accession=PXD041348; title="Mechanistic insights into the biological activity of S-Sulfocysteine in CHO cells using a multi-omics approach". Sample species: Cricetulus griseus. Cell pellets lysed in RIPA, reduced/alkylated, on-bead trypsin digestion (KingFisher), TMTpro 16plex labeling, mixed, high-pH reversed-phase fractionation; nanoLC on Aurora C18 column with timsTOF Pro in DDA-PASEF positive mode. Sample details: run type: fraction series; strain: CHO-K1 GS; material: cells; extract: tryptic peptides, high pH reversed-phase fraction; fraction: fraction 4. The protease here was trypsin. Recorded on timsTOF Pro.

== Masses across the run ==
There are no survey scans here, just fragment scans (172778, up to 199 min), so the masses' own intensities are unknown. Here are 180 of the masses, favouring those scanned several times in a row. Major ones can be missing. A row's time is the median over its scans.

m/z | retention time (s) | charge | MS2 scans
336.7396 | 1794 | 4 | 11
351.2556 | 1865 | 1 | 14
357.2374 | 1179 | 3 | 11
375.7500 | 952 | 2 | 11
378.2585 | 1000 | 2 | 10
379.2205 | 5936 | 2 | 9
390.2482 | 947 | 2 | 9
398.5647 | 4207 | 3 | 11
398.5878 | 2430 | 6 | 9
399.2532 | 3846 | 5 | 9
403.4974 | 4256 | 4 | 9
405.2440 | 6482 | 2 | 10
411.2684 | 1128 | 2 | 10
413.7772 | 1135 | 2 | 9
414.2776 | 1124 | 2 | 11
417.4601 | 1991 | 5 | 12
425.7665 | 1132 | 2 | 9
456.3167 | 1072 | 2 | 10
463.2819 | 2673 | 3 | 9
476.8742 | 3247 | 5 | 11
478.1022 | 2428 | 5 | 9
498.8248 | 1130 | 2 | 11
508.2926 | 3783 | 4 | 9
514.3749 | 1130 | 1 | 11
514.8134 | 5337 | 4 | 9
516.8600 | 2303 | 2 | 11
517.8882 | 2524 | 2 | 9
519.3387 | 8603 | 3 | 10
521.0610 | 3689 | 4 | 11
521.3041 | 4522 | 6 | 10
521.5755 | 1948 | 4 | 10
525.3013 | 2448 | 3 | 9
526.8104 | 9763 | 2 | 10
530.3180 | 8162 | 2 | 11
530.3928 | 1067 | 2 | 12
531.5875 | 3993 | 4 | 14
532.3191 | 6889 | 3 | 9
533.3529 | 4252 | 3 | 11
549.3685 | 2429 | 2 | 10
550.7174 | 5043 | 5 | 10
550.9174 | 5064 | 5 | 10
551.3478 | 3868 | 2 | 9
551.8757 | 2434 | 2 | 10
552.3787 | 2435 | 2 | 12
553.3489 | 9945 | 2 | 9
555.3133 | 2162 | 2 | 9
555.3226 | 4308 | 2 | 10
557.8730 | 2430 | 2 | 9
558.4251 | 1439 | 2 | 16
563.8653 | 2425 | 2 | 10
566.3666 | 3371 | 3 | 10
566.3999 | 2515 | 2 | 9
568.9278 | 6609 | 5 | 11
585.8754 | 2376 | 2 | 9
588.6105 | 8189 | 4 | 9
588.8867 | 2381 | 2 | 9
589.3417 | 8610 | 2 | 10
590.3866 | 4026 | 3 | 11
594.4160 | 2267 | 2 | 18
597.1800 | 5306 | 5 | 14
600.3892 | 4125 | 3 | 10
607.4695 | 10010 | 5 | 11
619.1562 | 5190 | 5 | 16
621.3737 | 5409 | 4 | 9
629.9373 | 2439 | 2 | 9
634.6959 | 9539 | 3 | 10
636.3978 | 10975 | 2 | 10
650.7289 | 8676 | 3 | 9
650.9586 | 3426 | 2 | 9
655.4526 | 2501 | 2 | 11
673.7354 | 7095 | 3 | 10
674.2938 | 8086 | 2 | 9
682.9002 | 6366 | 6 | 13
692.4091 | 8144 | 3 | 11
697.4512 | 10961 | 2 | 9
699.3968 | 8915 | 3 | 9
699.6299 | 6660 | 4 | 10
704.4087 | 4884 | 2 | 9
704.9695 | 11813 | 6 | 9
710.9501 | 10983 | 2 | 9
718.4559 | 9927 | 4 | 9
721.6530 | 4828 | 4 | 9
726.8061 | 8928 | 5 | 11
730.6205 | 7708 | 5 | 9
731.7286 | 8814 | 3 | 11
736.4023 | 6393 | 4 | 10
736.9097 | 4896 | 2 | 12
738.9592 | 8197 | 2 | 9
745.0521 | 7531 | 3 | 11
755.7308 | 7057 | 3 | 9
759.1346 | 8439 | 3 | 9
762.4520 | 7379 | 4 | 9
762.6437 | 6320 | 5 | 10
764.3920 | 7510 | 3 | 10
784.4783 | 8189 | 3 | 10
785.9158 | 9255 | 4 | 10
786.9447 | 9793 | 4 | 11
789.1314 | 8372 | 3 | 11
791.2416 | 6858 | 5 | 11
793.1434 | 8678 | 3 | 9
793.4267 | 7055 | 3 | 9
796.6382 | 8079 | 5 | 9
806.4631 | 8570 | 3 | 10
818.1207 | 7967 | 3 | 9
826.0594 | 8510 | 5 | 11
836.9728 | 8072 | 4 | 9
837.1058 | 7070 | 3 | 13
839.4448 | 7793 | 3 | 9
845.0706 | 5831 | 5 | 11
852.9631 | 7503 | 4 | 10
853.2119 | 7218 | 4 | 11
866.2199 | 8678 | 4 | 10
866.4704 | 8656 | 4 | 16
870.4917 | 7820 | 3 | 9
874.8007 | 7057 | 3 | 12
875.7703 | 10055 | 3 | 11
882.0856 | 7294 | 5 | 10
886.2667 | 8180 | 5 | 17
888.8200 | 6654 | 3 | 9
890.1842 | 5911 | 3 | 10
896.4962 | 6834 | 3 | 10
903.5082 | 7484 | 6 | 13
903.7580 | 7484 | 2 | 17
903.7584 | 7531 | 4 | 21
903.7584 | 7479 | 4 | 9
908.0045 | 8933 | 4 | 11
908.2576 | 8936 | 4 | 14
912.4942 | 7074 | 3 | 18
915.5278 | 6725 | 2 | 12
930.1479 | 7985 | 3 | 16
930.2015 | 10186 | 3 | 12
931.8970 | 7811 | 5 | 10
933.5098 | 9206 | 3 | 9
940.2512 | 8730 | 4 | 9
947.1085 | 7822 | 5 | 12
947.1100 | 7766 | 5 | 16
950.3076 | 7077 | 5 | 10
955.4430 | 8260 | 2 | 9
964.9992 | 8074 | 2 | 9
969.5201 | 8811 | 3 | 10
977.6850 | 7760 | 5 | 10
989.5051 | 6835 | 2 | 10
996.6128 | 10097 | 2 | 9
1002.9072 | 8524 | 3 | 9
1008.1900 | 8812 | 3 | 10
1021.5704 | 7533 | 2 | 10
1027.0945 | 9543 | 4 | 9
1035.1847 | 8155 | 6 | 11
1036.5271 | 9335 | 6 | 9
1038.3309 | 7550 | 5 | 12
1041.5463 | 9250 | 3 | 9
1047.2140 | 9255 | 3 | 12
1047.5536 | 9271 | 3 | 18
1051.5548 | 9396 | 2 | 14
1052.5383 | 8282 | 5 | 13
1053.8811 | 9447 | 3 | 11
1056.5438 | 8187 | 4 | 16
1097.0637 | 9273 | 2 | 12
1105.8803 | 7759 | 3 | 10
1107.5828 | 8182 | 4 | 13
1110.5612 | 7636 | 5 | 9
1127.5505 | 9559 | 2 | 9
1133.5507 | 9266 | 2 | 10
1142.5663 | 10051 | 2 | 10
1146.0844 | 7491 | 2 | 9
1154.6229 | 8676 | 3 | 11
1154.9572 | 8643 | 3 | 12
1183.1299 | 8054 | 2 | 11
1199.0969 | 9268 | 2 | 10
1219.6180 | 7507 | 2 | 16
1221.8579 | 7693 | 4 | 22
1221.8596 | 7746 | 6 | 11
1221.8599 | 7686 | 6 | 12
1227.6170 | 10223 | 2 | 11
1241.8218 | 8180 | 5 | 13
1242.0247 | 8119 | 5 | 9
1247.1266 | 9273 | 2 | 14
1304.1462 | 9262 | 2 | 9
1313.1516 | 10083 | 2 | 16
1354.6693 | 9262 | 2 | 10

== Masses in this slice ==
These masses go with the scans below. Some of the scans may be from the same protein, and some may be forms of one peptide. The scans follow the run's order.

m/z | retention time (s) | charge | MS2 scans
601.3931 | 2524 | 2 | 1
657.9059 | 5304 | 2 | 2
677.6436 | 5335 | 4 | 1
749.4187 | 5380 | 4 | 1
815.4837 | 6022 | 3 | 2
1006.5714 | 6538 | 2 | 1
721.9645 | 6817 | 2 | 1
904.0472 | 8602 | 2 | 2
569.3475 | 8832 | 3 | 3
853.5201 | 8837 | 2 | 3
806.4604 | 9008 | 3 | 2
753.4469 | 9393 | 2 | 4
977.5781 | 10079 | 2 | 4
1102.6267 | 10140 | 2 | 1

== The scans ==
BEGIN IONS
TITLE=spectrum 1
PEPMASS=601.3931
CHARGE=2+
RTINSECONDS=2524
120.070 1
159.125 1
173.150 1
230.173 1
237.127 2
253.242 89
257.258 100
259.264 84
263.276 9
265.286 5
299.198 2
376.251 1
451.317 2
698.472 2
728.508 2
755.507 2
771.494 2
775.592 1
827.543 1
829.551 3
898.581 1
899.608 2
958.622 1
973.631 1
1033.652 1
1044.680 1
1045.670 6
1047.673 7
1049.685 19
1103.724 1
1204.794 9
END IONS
Proposed sequence: unknown

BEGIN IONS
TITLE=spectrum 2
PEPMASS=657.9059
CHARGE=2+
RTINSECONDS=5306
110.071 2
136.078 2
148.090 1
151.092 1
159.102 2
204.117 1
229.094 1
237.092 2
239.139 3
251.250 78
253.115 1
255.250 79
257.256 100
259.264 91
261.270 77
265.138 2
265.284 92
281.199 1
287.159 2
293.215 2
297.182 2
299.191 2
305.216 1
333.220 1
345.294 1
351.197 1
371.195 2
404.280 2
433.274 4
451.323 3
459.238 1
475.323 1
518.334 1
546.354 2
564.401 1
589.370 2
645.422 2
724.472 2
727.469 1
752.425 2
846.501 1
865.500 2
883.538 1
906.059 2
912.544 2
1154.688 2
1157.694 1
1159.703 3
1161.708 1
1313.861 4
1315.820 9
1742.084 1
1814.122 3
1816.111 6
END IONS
Proposed sequence: none found

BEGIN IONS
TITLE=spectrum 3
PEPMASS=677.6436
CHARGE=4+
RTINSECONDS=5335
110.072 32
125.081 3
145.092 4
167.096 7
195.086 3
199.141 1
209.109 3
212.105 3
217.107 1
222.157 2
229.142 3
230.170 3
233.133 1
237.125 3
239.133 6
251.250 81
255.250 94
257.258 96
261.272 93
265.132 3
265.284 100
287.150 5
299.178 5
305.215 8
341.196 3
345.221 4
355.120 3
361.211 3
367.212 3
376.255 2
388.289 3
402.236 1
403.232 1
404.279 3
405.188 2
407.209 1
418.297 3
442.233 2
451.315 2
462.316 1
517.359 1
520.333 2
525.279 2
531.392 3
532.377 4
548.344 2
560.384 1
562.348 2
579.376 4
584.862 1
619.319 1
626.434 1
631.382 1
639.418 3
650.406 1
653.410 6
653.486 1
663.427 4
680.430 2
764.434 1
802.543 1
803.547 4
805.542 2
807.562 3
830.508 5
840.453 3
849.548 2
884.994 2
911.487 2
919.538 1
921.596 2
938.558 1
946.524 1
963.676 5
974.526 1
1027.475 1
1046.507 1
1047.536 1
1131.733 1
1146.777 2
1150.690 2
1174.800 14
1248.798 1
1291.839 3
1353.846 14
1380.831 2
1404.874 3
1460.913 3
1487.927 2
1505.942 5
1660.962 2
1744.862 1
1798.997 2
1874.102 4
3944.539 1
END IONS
Proposed sequence: (tmtpro)-LLK(tmtpro)PNMVTPGHAC(cam)TQK(tmtpro) (fairly confident, 90%)
Source protein: Fructose-bisphosphate aldolase (Aldoa, A0A061IB69)
Matched peaks: 451.315 -> y1 | 579.376 -> y2 | 680.430 -> y3 | 840.453 -> y4 | 911.487 -> y5 | 1744.862 -> y13 | 418.297 -> b1 | 531.392 -> b2 | 963.676 -> b3 | 1174.800 -> b5 | 653.410 -> b6(2+) | 1404.874 -> b7 | 1505.942 -> b8 | 830.508 -> b10(2+) | 562.348 -> y2-17 | 1487.927 -> b8-18 | 1146.777 -> a5 | 110.072 -> immonium H | 305.215 -> whole tag

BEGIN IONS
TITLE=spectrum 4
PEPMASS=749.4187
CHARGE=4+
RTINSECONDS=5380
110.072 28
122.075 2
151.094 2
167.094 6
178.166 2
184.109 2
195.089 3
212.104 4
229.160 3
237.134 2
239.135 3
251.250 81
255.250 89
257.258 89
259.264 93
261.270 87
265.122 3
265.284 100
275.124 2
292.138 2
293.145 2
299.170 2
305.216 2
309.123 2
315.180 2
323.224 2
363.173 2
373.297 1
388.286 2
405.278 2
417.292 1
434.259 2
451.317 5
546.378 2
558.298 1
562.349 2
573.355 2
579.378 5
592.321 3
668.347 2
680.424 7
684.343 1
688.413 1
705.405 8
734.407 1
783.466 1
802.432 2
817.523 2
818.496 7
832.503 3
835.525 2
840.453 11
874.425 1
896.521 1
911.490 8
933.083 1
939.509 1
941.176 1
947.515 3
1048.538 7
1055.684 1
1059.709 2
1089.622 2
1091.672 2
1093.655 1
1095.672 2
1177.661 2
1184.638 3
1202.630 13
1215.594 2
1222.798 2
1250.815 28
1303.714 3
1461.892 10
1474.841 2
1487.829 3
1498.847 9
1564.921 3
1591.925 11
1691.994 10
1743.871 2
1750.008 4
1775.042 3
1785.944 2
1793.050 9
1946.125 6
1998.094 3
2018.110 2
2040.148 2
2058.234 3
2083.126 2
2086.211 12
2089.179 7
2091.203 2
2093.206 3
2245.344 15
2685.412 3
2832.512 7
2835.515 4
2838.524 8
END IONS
Compared with scan 3, this peptide measures about 287.10 Da heavier. Shared peaks include scan 3's y1, y2, y3, y4 and y5. Shifted by that mass: that scan's b1 to 705.405 (b4 here), b2 to 818.496 (b5 here), b5 to 1461.892 (b8 here), b7 to 1691.994 (b10 here), b8 to 1793.050 (b11 here).
Proposed sequence: (tmtpro)-EGTLLK(tmtpro)PNMVTPGHAC(cam)TQK(tmtpro) (confident, 99%)
Source protein: Fructose-bisphosphate aldolase (Aldoa, A0A061IB69)
Matched peaks: 451.317 -> y1 | 579.378 -> y2 | 680.424 -> y3 | 840.453 -> y4 | 911.490 -> y5 | 1048.538 -> y6 | 1202.630 -> y8 | 434.259 -> b1 | 592.321 -> b3 | 705.405 -> b4 | 818.496 -> b5 | 1250.815 -> b6 | 1461.892 -> b8 | 1691.994 -> b10 | 1793.050 -> b11 | 562.349 -> y2-17 | 1184.638 -> y8-18 | 1775.042 -> b11-18 | 1222.798 -> a6 | 110.072 -> immonium H | 305.216 -> whole tag

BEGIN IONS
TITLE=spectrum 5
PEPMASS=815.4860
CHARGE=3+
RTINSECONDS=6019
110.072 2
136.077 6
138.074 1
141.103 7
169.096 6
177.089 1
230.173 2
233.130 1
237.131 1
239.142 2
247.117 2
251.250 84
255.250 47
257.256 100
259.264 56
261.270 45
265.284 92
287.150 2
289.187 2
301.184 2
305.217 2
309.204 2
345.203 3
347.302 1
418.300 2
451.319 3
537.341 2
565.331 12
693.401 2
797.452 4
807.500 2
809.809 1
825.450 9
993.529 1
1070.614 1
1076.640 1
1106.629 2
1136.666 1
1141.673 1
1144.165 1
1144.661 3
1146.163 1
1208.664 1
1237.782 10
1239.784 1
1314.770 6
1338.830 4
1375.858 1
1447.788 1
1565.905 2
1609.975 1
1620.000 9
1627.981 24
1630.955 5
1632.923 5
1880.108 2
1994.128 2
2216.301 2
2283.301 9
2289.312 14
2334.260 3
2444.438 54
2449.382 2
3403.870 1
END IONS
Proposed sequence: (tmtpro)-PYPYPALTPEQK(tmtpro)K(tmtpro) (fairly confident, 90%)
Source protein: Fructose-bisphosphate aldolase (Aldoa, A0A061IB69)
Matched peaks: 451.319 -> y1 | 1237.782 -> y5 | 1338.830 -> y6 | 1620.000 -> y9 | 1880.108 -> y11 | 565.331 -> b2 | 825.450 -> b4 | 993.529 -> b6 | 1106.629 -> b7 | 1994.128 -> b12 | 537.341 -> a2 | 797.452 -> a4 | 809.809 -> p-17(3+) | 2444.438 -> p | 136.077 -> immonium Y | 305.217 -> whole tag

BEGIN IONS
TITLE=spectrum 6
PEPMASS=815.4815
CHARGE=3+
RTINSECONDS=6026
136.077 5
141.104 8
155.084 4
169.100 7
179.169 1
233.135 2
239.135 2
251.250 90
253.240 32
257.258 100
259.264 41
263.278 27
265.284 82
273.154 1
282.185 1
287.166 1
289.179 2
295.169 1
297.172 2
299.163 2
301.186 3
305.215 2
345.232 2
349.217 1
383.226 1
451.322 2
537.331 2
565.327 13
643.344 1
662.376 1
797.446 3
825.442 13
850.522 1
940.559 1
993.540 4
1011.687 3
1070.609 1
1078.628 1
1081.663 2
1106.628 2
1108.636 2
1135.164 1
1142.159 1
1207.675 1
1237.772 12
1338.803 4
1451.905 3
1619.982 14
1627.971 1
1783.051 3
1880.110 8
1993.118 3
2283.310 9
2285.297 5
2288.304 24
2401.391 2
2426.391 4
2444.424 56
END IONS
Same precursor as scan 5 and at about the same time. Shared peaks include scan 5's b4, b6, b7, y1, y5, y6, y9 and y11.
Proposed sequence: (tmtpro)-PYPYPALTPEQK(tmtpro)K(tmtpro) (fairly confident, 90%)
Source protein: Fructose-bisphosphate aldolase (Aldoa, A0A061IB69)
Matched peaks: 451.322 -> y1 | 1011.687 -> y3 | 1237.772 -> y5 | 1338.803 -> y6 | 1451.905 -> y7 | 1619.982 -> y9 | 1783.051 -> y10 | 1880.110 -> y11 | 940.559 -> y11(2+) | 565.327 -> b2 | 662.376 -> b3 | 825.442 -> b4 | 993.540 -> b6 | 1106.628 -> b7 | 1207.675 -> b8 | 537.331 -> a2 | 797.446 -> a4 | 1078.628 -> a7 | 2444.424 -> p | 136.077 -> immonium Y | 305.215 -> whole tag

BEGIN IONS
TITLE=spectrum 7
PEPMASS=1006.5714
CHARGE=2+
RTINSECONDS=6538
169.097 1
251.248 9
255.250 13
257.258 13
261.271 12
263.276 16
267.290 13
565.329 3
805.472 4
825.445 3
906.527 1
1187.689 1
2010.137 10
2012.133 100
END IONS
Relative to scan 6, the neutral mass is about 432.29 Da lighter. The peaks in common include that scan's b2 and b4. Moved by the same mass: that scan's y5 to 805.472 (y4 here), y6 to 906.527 (y5 here), y9 to 1187.689 (y8 here).
Proposed sequence: (tmtpro)-PYPYPALTPEQK(tmtpro) (fairly confident, 90%)
Source protein: Fructose-bisphosphate aldolase (Aldoa, A0A061IB69)
Matched peaks: 805.472 -> y4 | 906.527 -> y5 | 1187.689 -> y8 | 565.329 -> b2 | 825.445 -> b4 | 2012.133 -> p

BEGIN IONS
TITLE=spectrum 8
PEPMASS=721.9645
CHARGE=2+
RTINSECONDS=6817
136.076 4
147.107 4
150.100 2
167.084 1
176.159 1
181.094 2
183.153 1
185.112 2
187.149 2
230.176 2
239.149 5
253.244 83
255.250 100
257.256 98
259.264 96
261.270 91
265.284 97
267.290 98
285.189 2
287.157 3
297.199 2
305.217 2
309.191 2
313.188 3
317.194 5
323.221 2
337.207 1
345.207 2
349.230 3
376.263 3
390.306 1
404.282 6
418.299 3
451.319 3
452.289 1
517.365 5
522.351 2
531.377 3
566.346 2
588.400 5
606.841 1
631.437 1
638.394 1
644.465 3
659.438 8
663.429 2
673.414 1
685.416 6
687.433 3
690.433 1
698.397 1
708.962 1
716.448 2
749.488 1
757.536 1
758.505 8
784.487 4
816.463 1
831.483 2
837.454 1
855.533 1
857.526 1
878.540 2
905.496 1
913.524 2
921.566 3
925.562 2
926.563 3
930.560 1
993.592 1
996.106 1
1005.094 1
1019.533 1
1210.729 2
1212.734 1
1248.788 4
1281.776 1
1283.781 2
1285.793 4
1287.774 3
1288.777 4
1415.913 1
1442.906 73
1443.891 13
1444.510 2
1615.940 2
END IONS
Proposed sequence: (tmtpro)-VLAAVYK(tmtpro)A (leaning, 75%)
Source protein: Fructose-bisphosphate aldolase (Aldoa, A0A061IB69), if the peptide is right
Matched peaks: 522.351 -> y2 | 685.416 -> y3 | 784.487 -> y4 | 855.533 -> y5 | 926.563 -> y6 | 404.282 -> b1 | 517.365 -> b2 | 588.400 -> b3 | 659.438 -> b4 | 758.505 -> b5 | 921.566 -> b6 | 136.076 -> immonium Y

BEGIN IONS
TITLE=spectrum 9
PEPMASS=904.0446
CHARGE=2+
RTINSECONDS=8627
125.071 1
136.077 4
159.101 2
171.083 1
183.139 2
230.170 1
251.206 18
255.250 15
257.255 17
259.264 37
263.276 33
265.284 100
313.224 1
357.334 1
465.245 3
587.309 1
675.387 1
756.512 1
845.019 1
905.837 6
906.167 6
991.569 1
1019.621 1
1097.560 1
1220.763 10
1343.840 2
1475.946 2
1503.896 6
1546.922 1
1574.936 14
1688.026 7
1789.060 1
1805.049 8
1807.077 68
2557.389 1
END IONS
Proposed sequence: (tmtpro)-C(cam)PLLK(tmtpro)PWALT (fairly confident, 90%)
Source protein: Fructose-bisphosphate aldolase (Aldoa, A0A061IB69)
Matched peaks: 587.309 -> y5 | 1019.621 -> y6 | 465.245 -> b1 | 675.387 -> b3 | 1220.763 -> b5 | 1503.896 -> b7 | 1574.936 -> b8 | 1688.026 -> b9 | 1807.077 -> p

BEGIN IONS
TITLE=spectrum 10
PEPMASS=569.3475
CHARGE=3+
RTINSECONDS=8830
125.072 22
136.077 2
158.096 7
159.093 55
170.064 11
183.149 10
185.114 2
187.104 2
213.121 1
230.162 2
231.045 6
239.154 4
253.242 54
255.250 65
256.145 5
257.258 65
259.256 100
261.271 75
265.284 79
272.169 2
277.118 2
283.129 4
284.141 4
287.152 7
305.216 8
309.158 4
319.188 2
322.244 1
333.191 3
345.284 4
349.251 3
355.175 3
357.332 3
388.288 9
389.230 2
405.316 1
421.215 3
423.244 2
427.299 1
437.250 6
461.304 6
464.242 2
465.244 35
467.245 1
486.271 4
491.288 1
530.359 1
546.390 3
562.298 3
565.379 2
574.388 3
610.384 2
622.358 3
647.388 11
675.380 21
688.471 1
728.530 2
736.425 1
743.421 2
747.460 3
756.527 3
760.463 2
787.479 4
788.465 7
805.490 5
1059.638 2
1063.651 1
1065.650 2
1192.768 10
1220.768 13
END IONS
Against scan 9, the neutral mass is about 101.05 Da lighter. Recurring here: scan 9's b1, b3 and b5.
Proposed sequence: (tmtpro)-C(cam)PLLK(tmtpro)PWAL (leaning, 65%)
Source protein: Fructose-bisphosphate aldolase (Aldoa, A0A061IB69), if the peptide is right
Matched peaks: 486.271 -> y4 | 465.244 -> b1 | 562.298 -> b2 | 675.380 -> b3 | 788.465 -> b4 | 1220.768 -> b5 | 437.250 -> a1 | 647.388 -> a3 | 1192.768 -> a5 | 159.093 -> immonium W | 305.216 -> whole tag

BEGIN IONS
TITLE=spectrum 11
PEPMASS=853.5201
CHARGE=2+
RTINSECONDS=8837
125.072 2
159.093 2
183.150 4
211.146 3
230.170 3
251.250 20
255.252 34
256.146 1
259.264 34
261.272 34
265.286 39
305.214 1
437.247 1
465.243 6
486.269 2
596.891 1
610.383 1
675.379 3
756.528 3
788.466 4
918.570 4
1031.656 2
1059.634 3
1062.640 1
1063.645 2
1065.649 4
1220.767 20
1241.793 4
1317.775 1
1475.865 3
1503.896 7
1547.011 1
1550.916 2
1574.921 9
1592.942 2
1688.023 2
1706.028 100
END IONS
Compared with scan 9, this peptide measures about 101.05 Da lighter. The peaks in common include scan 9's b1, b3, b5, b7 and b8. Moved by the same mass: scan 9's y5 to 486.269 (y4 here), y6 to 918.570 (y5 here).
Proposed sequence: (tmtpro)-C(cam)PLLK(tmtpro)PWAL (confident, 99%)
Source protein: Fructose-bisphosphate aldolase (Aldoa, A0A061IB69)
Matched peaks: 486.269 -> y4 | 918.570 -> y5 | 1031.656 -> y6 | 1241.793 -> y8 | 465.243 -> b1 | 675.379 -> b3 | 788.466 -> b4 | 1220.767 -> b5 | 1503.896 -> b7 | 1574.921 -> b8 | 437.247 -> a1 | 1706.028 -> p | 159.093 -> immonium W | 305.214 -> whole tag

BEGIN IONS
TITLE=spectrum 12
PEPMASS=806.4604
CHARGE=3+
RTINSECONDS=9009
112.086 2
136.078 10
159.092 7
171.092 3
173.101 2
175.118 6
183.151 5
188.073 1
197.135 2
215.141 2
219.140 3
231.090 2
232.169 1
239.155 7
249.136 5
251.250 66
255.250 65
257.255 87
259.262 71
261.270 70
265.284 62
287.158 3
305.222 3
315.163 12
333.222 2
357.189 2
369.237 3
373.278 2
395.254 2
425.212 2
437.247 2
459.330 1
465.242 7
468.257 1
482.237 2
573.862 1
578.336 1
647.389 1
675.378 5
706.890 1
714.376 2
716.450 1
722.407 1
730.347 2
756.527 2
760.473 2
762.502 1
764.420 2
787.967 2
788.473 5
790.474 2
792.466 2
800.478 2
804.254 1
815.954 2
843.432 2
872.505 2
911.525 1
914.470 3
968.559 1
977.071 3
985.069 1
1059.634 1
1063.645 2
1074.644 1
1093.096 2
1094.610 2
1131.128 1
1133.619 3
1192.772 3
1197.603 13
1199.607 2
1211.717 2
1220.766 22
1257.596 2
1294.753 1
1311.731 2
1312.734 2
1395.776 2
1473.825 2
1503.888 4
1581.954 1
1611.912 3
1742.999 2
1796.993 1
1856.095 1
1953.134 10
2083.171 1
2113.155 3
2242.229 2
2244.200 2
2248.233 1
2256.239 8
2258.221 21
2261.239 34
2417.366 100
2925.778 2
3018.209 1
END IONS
Compared with scan 9, this peptide measures about 610.28 Da heavier. Shared peaks include scan 9's b1, b3, b5 and b7. Moved by the same mass: that scan's y5 to 1197.603 (y10 here).
Proposed sequence: (tmtpro)-C(cam)PLLK(tmtpro)PWALTFSYGR (fairly confident, 90%)
Source protein: Fructose-bisphosphate aldolase (Aldoa, A0A061IB69)
Matched peaks: 175.118 -> y1 | 482.237 -> y4 | 730.347 -> y6 | 843.432 -> y7 | 914.470 -> y8 | 1197.603 -> y10 | 1742.999 -> y12 | 1856.095 -> y13 | 1953.134 -> y14 | 977.071 -> y14(2+) | 465.242 -> b1 | 675.378 -> b3 | 788.473 -> b4 | 1220.766 -> b5 | 1503.888 -> b7 | 787.967 -> b8(2+) | 968.559 -> b11(2+) | 1611.912 -> y11-18 | 437.247 -> a1 | 647.389 -> a3 | 760.473 -> a4 | 1192.772 -> a5 | 2417.366 -> p | 112.086 -> immonium R-17 | 136.078 -> immonium Y | 159.092 -> immonium W

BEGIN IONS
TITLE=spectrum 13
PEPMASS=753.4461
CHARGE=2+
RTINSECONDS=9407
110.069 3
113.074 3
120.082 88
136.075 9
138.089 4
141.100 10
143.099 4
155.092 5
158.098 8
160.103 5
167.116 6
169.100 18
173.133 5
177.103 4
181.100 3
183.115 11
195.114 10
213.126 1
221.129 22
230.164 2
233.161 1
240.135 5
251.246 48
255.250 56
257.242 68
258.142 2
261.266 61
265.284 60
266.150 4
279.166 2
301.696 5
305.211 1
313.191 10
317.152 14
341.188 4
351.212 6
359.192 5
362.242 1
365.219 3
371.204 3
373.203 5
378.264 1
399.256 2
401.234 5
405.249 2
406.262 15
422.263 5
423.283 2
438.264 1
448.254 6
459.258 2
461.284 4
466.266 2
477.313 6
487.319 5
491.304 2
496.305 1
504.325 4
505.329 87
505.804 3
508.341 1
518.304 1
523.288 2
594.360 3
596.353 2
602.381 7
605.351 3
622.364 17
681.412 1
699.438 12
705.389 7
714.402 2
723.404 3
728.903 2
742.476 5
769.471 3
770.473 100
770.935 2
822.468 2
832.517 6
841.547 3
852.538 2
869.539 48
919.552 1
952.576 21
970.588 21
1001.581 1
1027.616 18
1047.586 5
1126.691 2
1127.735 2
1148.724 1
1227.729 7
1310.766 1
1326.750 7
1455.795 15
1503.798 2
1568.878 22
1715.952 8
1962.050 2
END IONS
Proposed sequence: (tmtpro)-TVPPAVTGVTFL (confident, 99%)
Source protein: Fructose-bisphosphate aldolase (Aldoa, A0A061IB69)
Matched peaks: 279.166 -> y2 | 1001.581 -> y10 | 406.262 -> b1 | 505.329 -> b2 | 602.381 -> b3 | 699.438 -> b4 | 770.473 -> b5 | 869.539 -> b6 | 970.588 -> b7 | 1027.616 -> b8 | 1126.691 -> b9 | 1227.729 -> b10 | 461.284 -> y4-18 | 518.304 -> y5-18 | 487.319 -> b2-18 | 952.576 -> b7-18 | 378.264 -> a1 | 742.476 -> a5 | 841.547 -> a6 | 266.150 -> PPA internal | 359.192 -> TGVT internal | 365.219 -> VPPA internal | 466.266 -> PPAVT internal | 523.288 -> PPAVTG internal | 120.082 -> immonium F

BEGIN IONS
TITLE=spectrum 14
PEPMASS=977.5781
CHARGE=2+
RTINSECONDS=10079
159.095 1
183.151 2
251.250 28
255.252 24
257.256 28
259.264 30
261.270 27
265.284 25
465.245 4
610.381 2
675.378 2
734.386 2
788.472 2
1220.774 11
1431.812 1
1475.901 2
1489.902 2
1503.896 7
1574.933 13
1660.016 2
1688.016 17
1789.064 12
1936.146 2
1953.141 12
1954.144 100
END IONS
Compared with scan 9, the neutral mass is about 147.07 Da heavier. The peaks in common include scan 9's b1, b3, b5, b7, b8 and b9. Moved by the same mass: that scan's y5 to 734.386 (y6 here).
Proposed sequence: (tmtpro)-C(cam)PLLK(tmtpro)PWALTF (confident, 99%)
Source protein: Fructose-bisphosphate aldolase (Aldoa, A0A061IB69)
Matched peaks: 734.386 -> y6 | 1489.902 -> y10 | 465.245 -> b1 | 675.378 -> b3 | 788.472 -> b4 | 1220.774 -> b5 | 1503.896 -> b7 | 1574.933 -> b8 | 1688.016 -> b9 | 1789.064 -> b10 | 1475.901 -> a7 | 1660.016 -> a9 | 1954.144 -> p

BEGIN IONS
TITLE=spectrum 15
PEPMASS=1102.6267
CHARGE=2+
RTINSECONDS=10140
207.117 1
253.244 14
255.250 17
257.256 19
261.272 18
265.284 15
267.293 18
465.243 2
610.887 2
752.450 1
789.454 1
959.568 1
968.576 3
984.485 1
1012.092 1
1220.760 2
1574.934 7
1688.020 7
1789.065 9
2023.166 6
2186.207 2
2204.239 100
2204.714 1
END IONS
Relative to scan 12, the neutral mass is about 213.12 Da lighter. Recurring here: scan 12's b1, b5 and b11(2+). Shifted by that mass: scan 12's y10 to 984.485 (y8 here).
Proposed sequence: (tmtpro)-C(cam)PLLK(tmtpro)PWALTFSY (confident, 99%)
Source protein: Fructose-bisphosphate aldolase (Aldoa, A0A061IB69)
Matched peaks: 984.485 -> y8 | 465.243 -> b1 | 1220.760 -> b5 | 752.450 -> b7(2+) | 1574.934 -> b8 | 1688.020 -> b9 | 1789.065 -> b10 | 968.576 -> b11(2+) | 2023.166 -> b12 | 1012.092 -> b12(2+) | 959.568 -> b11-18(2+) | 2204.239 -> p

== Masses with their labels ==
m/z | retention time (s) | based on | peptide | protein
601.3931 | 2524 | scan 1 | unassigned | -
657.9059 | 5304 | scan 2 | unassigned | -
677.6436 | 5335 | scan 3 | (tmtpro)-LLK(tmtpro)PNMVTPGHAC(cam)TQK(tmtpro) | Aldoa
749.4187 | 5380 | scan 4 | (tmtpro)-EGTLLK(tmtpro)PNMVTPGHAC(cam)TQK(tmtpro) | Aldoa
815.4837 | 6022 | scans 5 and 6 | (tmtpro)-PYPYPALTPEQK(tmtpro)K(tmtpro) | Aldoa
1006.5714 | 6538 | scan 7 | (tmtpro)-PYPYPALTPEQK(tmtpro) | Aldoa
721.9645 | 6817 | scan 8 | (tmtpro)-VLAAVYK(tmtpro)A (uncertain) | Aldoa, if the peptide is right
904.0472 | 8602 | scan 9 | (tmtpro)-C(cam)PLLK(tmtpro)PWALT | Aldoa
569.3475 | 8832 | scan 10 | (tmtpro)-C(cam)PLLK(tmtpro)PWAL (uncertain) | Aldoa, if the peptide is right
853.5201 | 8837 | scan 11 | (tmtpro)-C(cam)PLLK(tmtpro)PWAL | Aldoa
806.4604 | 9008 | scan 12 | (tmtpro)-C(cam)PLLK(tmtpro)PWALTFSYGR | Aldoa
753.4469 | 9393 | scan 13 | (tmtpro)-TVPPAVTGVTFL | Aldoa
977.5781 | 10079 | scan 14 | (tmtpro)-C(cam)PLLK(tmtpro)PWALTF | Aldoa
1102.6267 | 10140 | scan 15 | (tmtpro)-C(cam)PLLK(tmtpro)PWALTFSY | Aldoa

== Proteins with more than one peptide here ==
- Scans 3, 4, 5, 6, 7, 9, 11, 12, 13, 14 and 15: 10 peptides of Fructose-bisphosphate aldolase (Aldoa, A0A061IB69). These scans cover residues 56-68, 279-297, 314-325 and 344-358 of its 418 residues. Scans 8 and 10 may belong here too.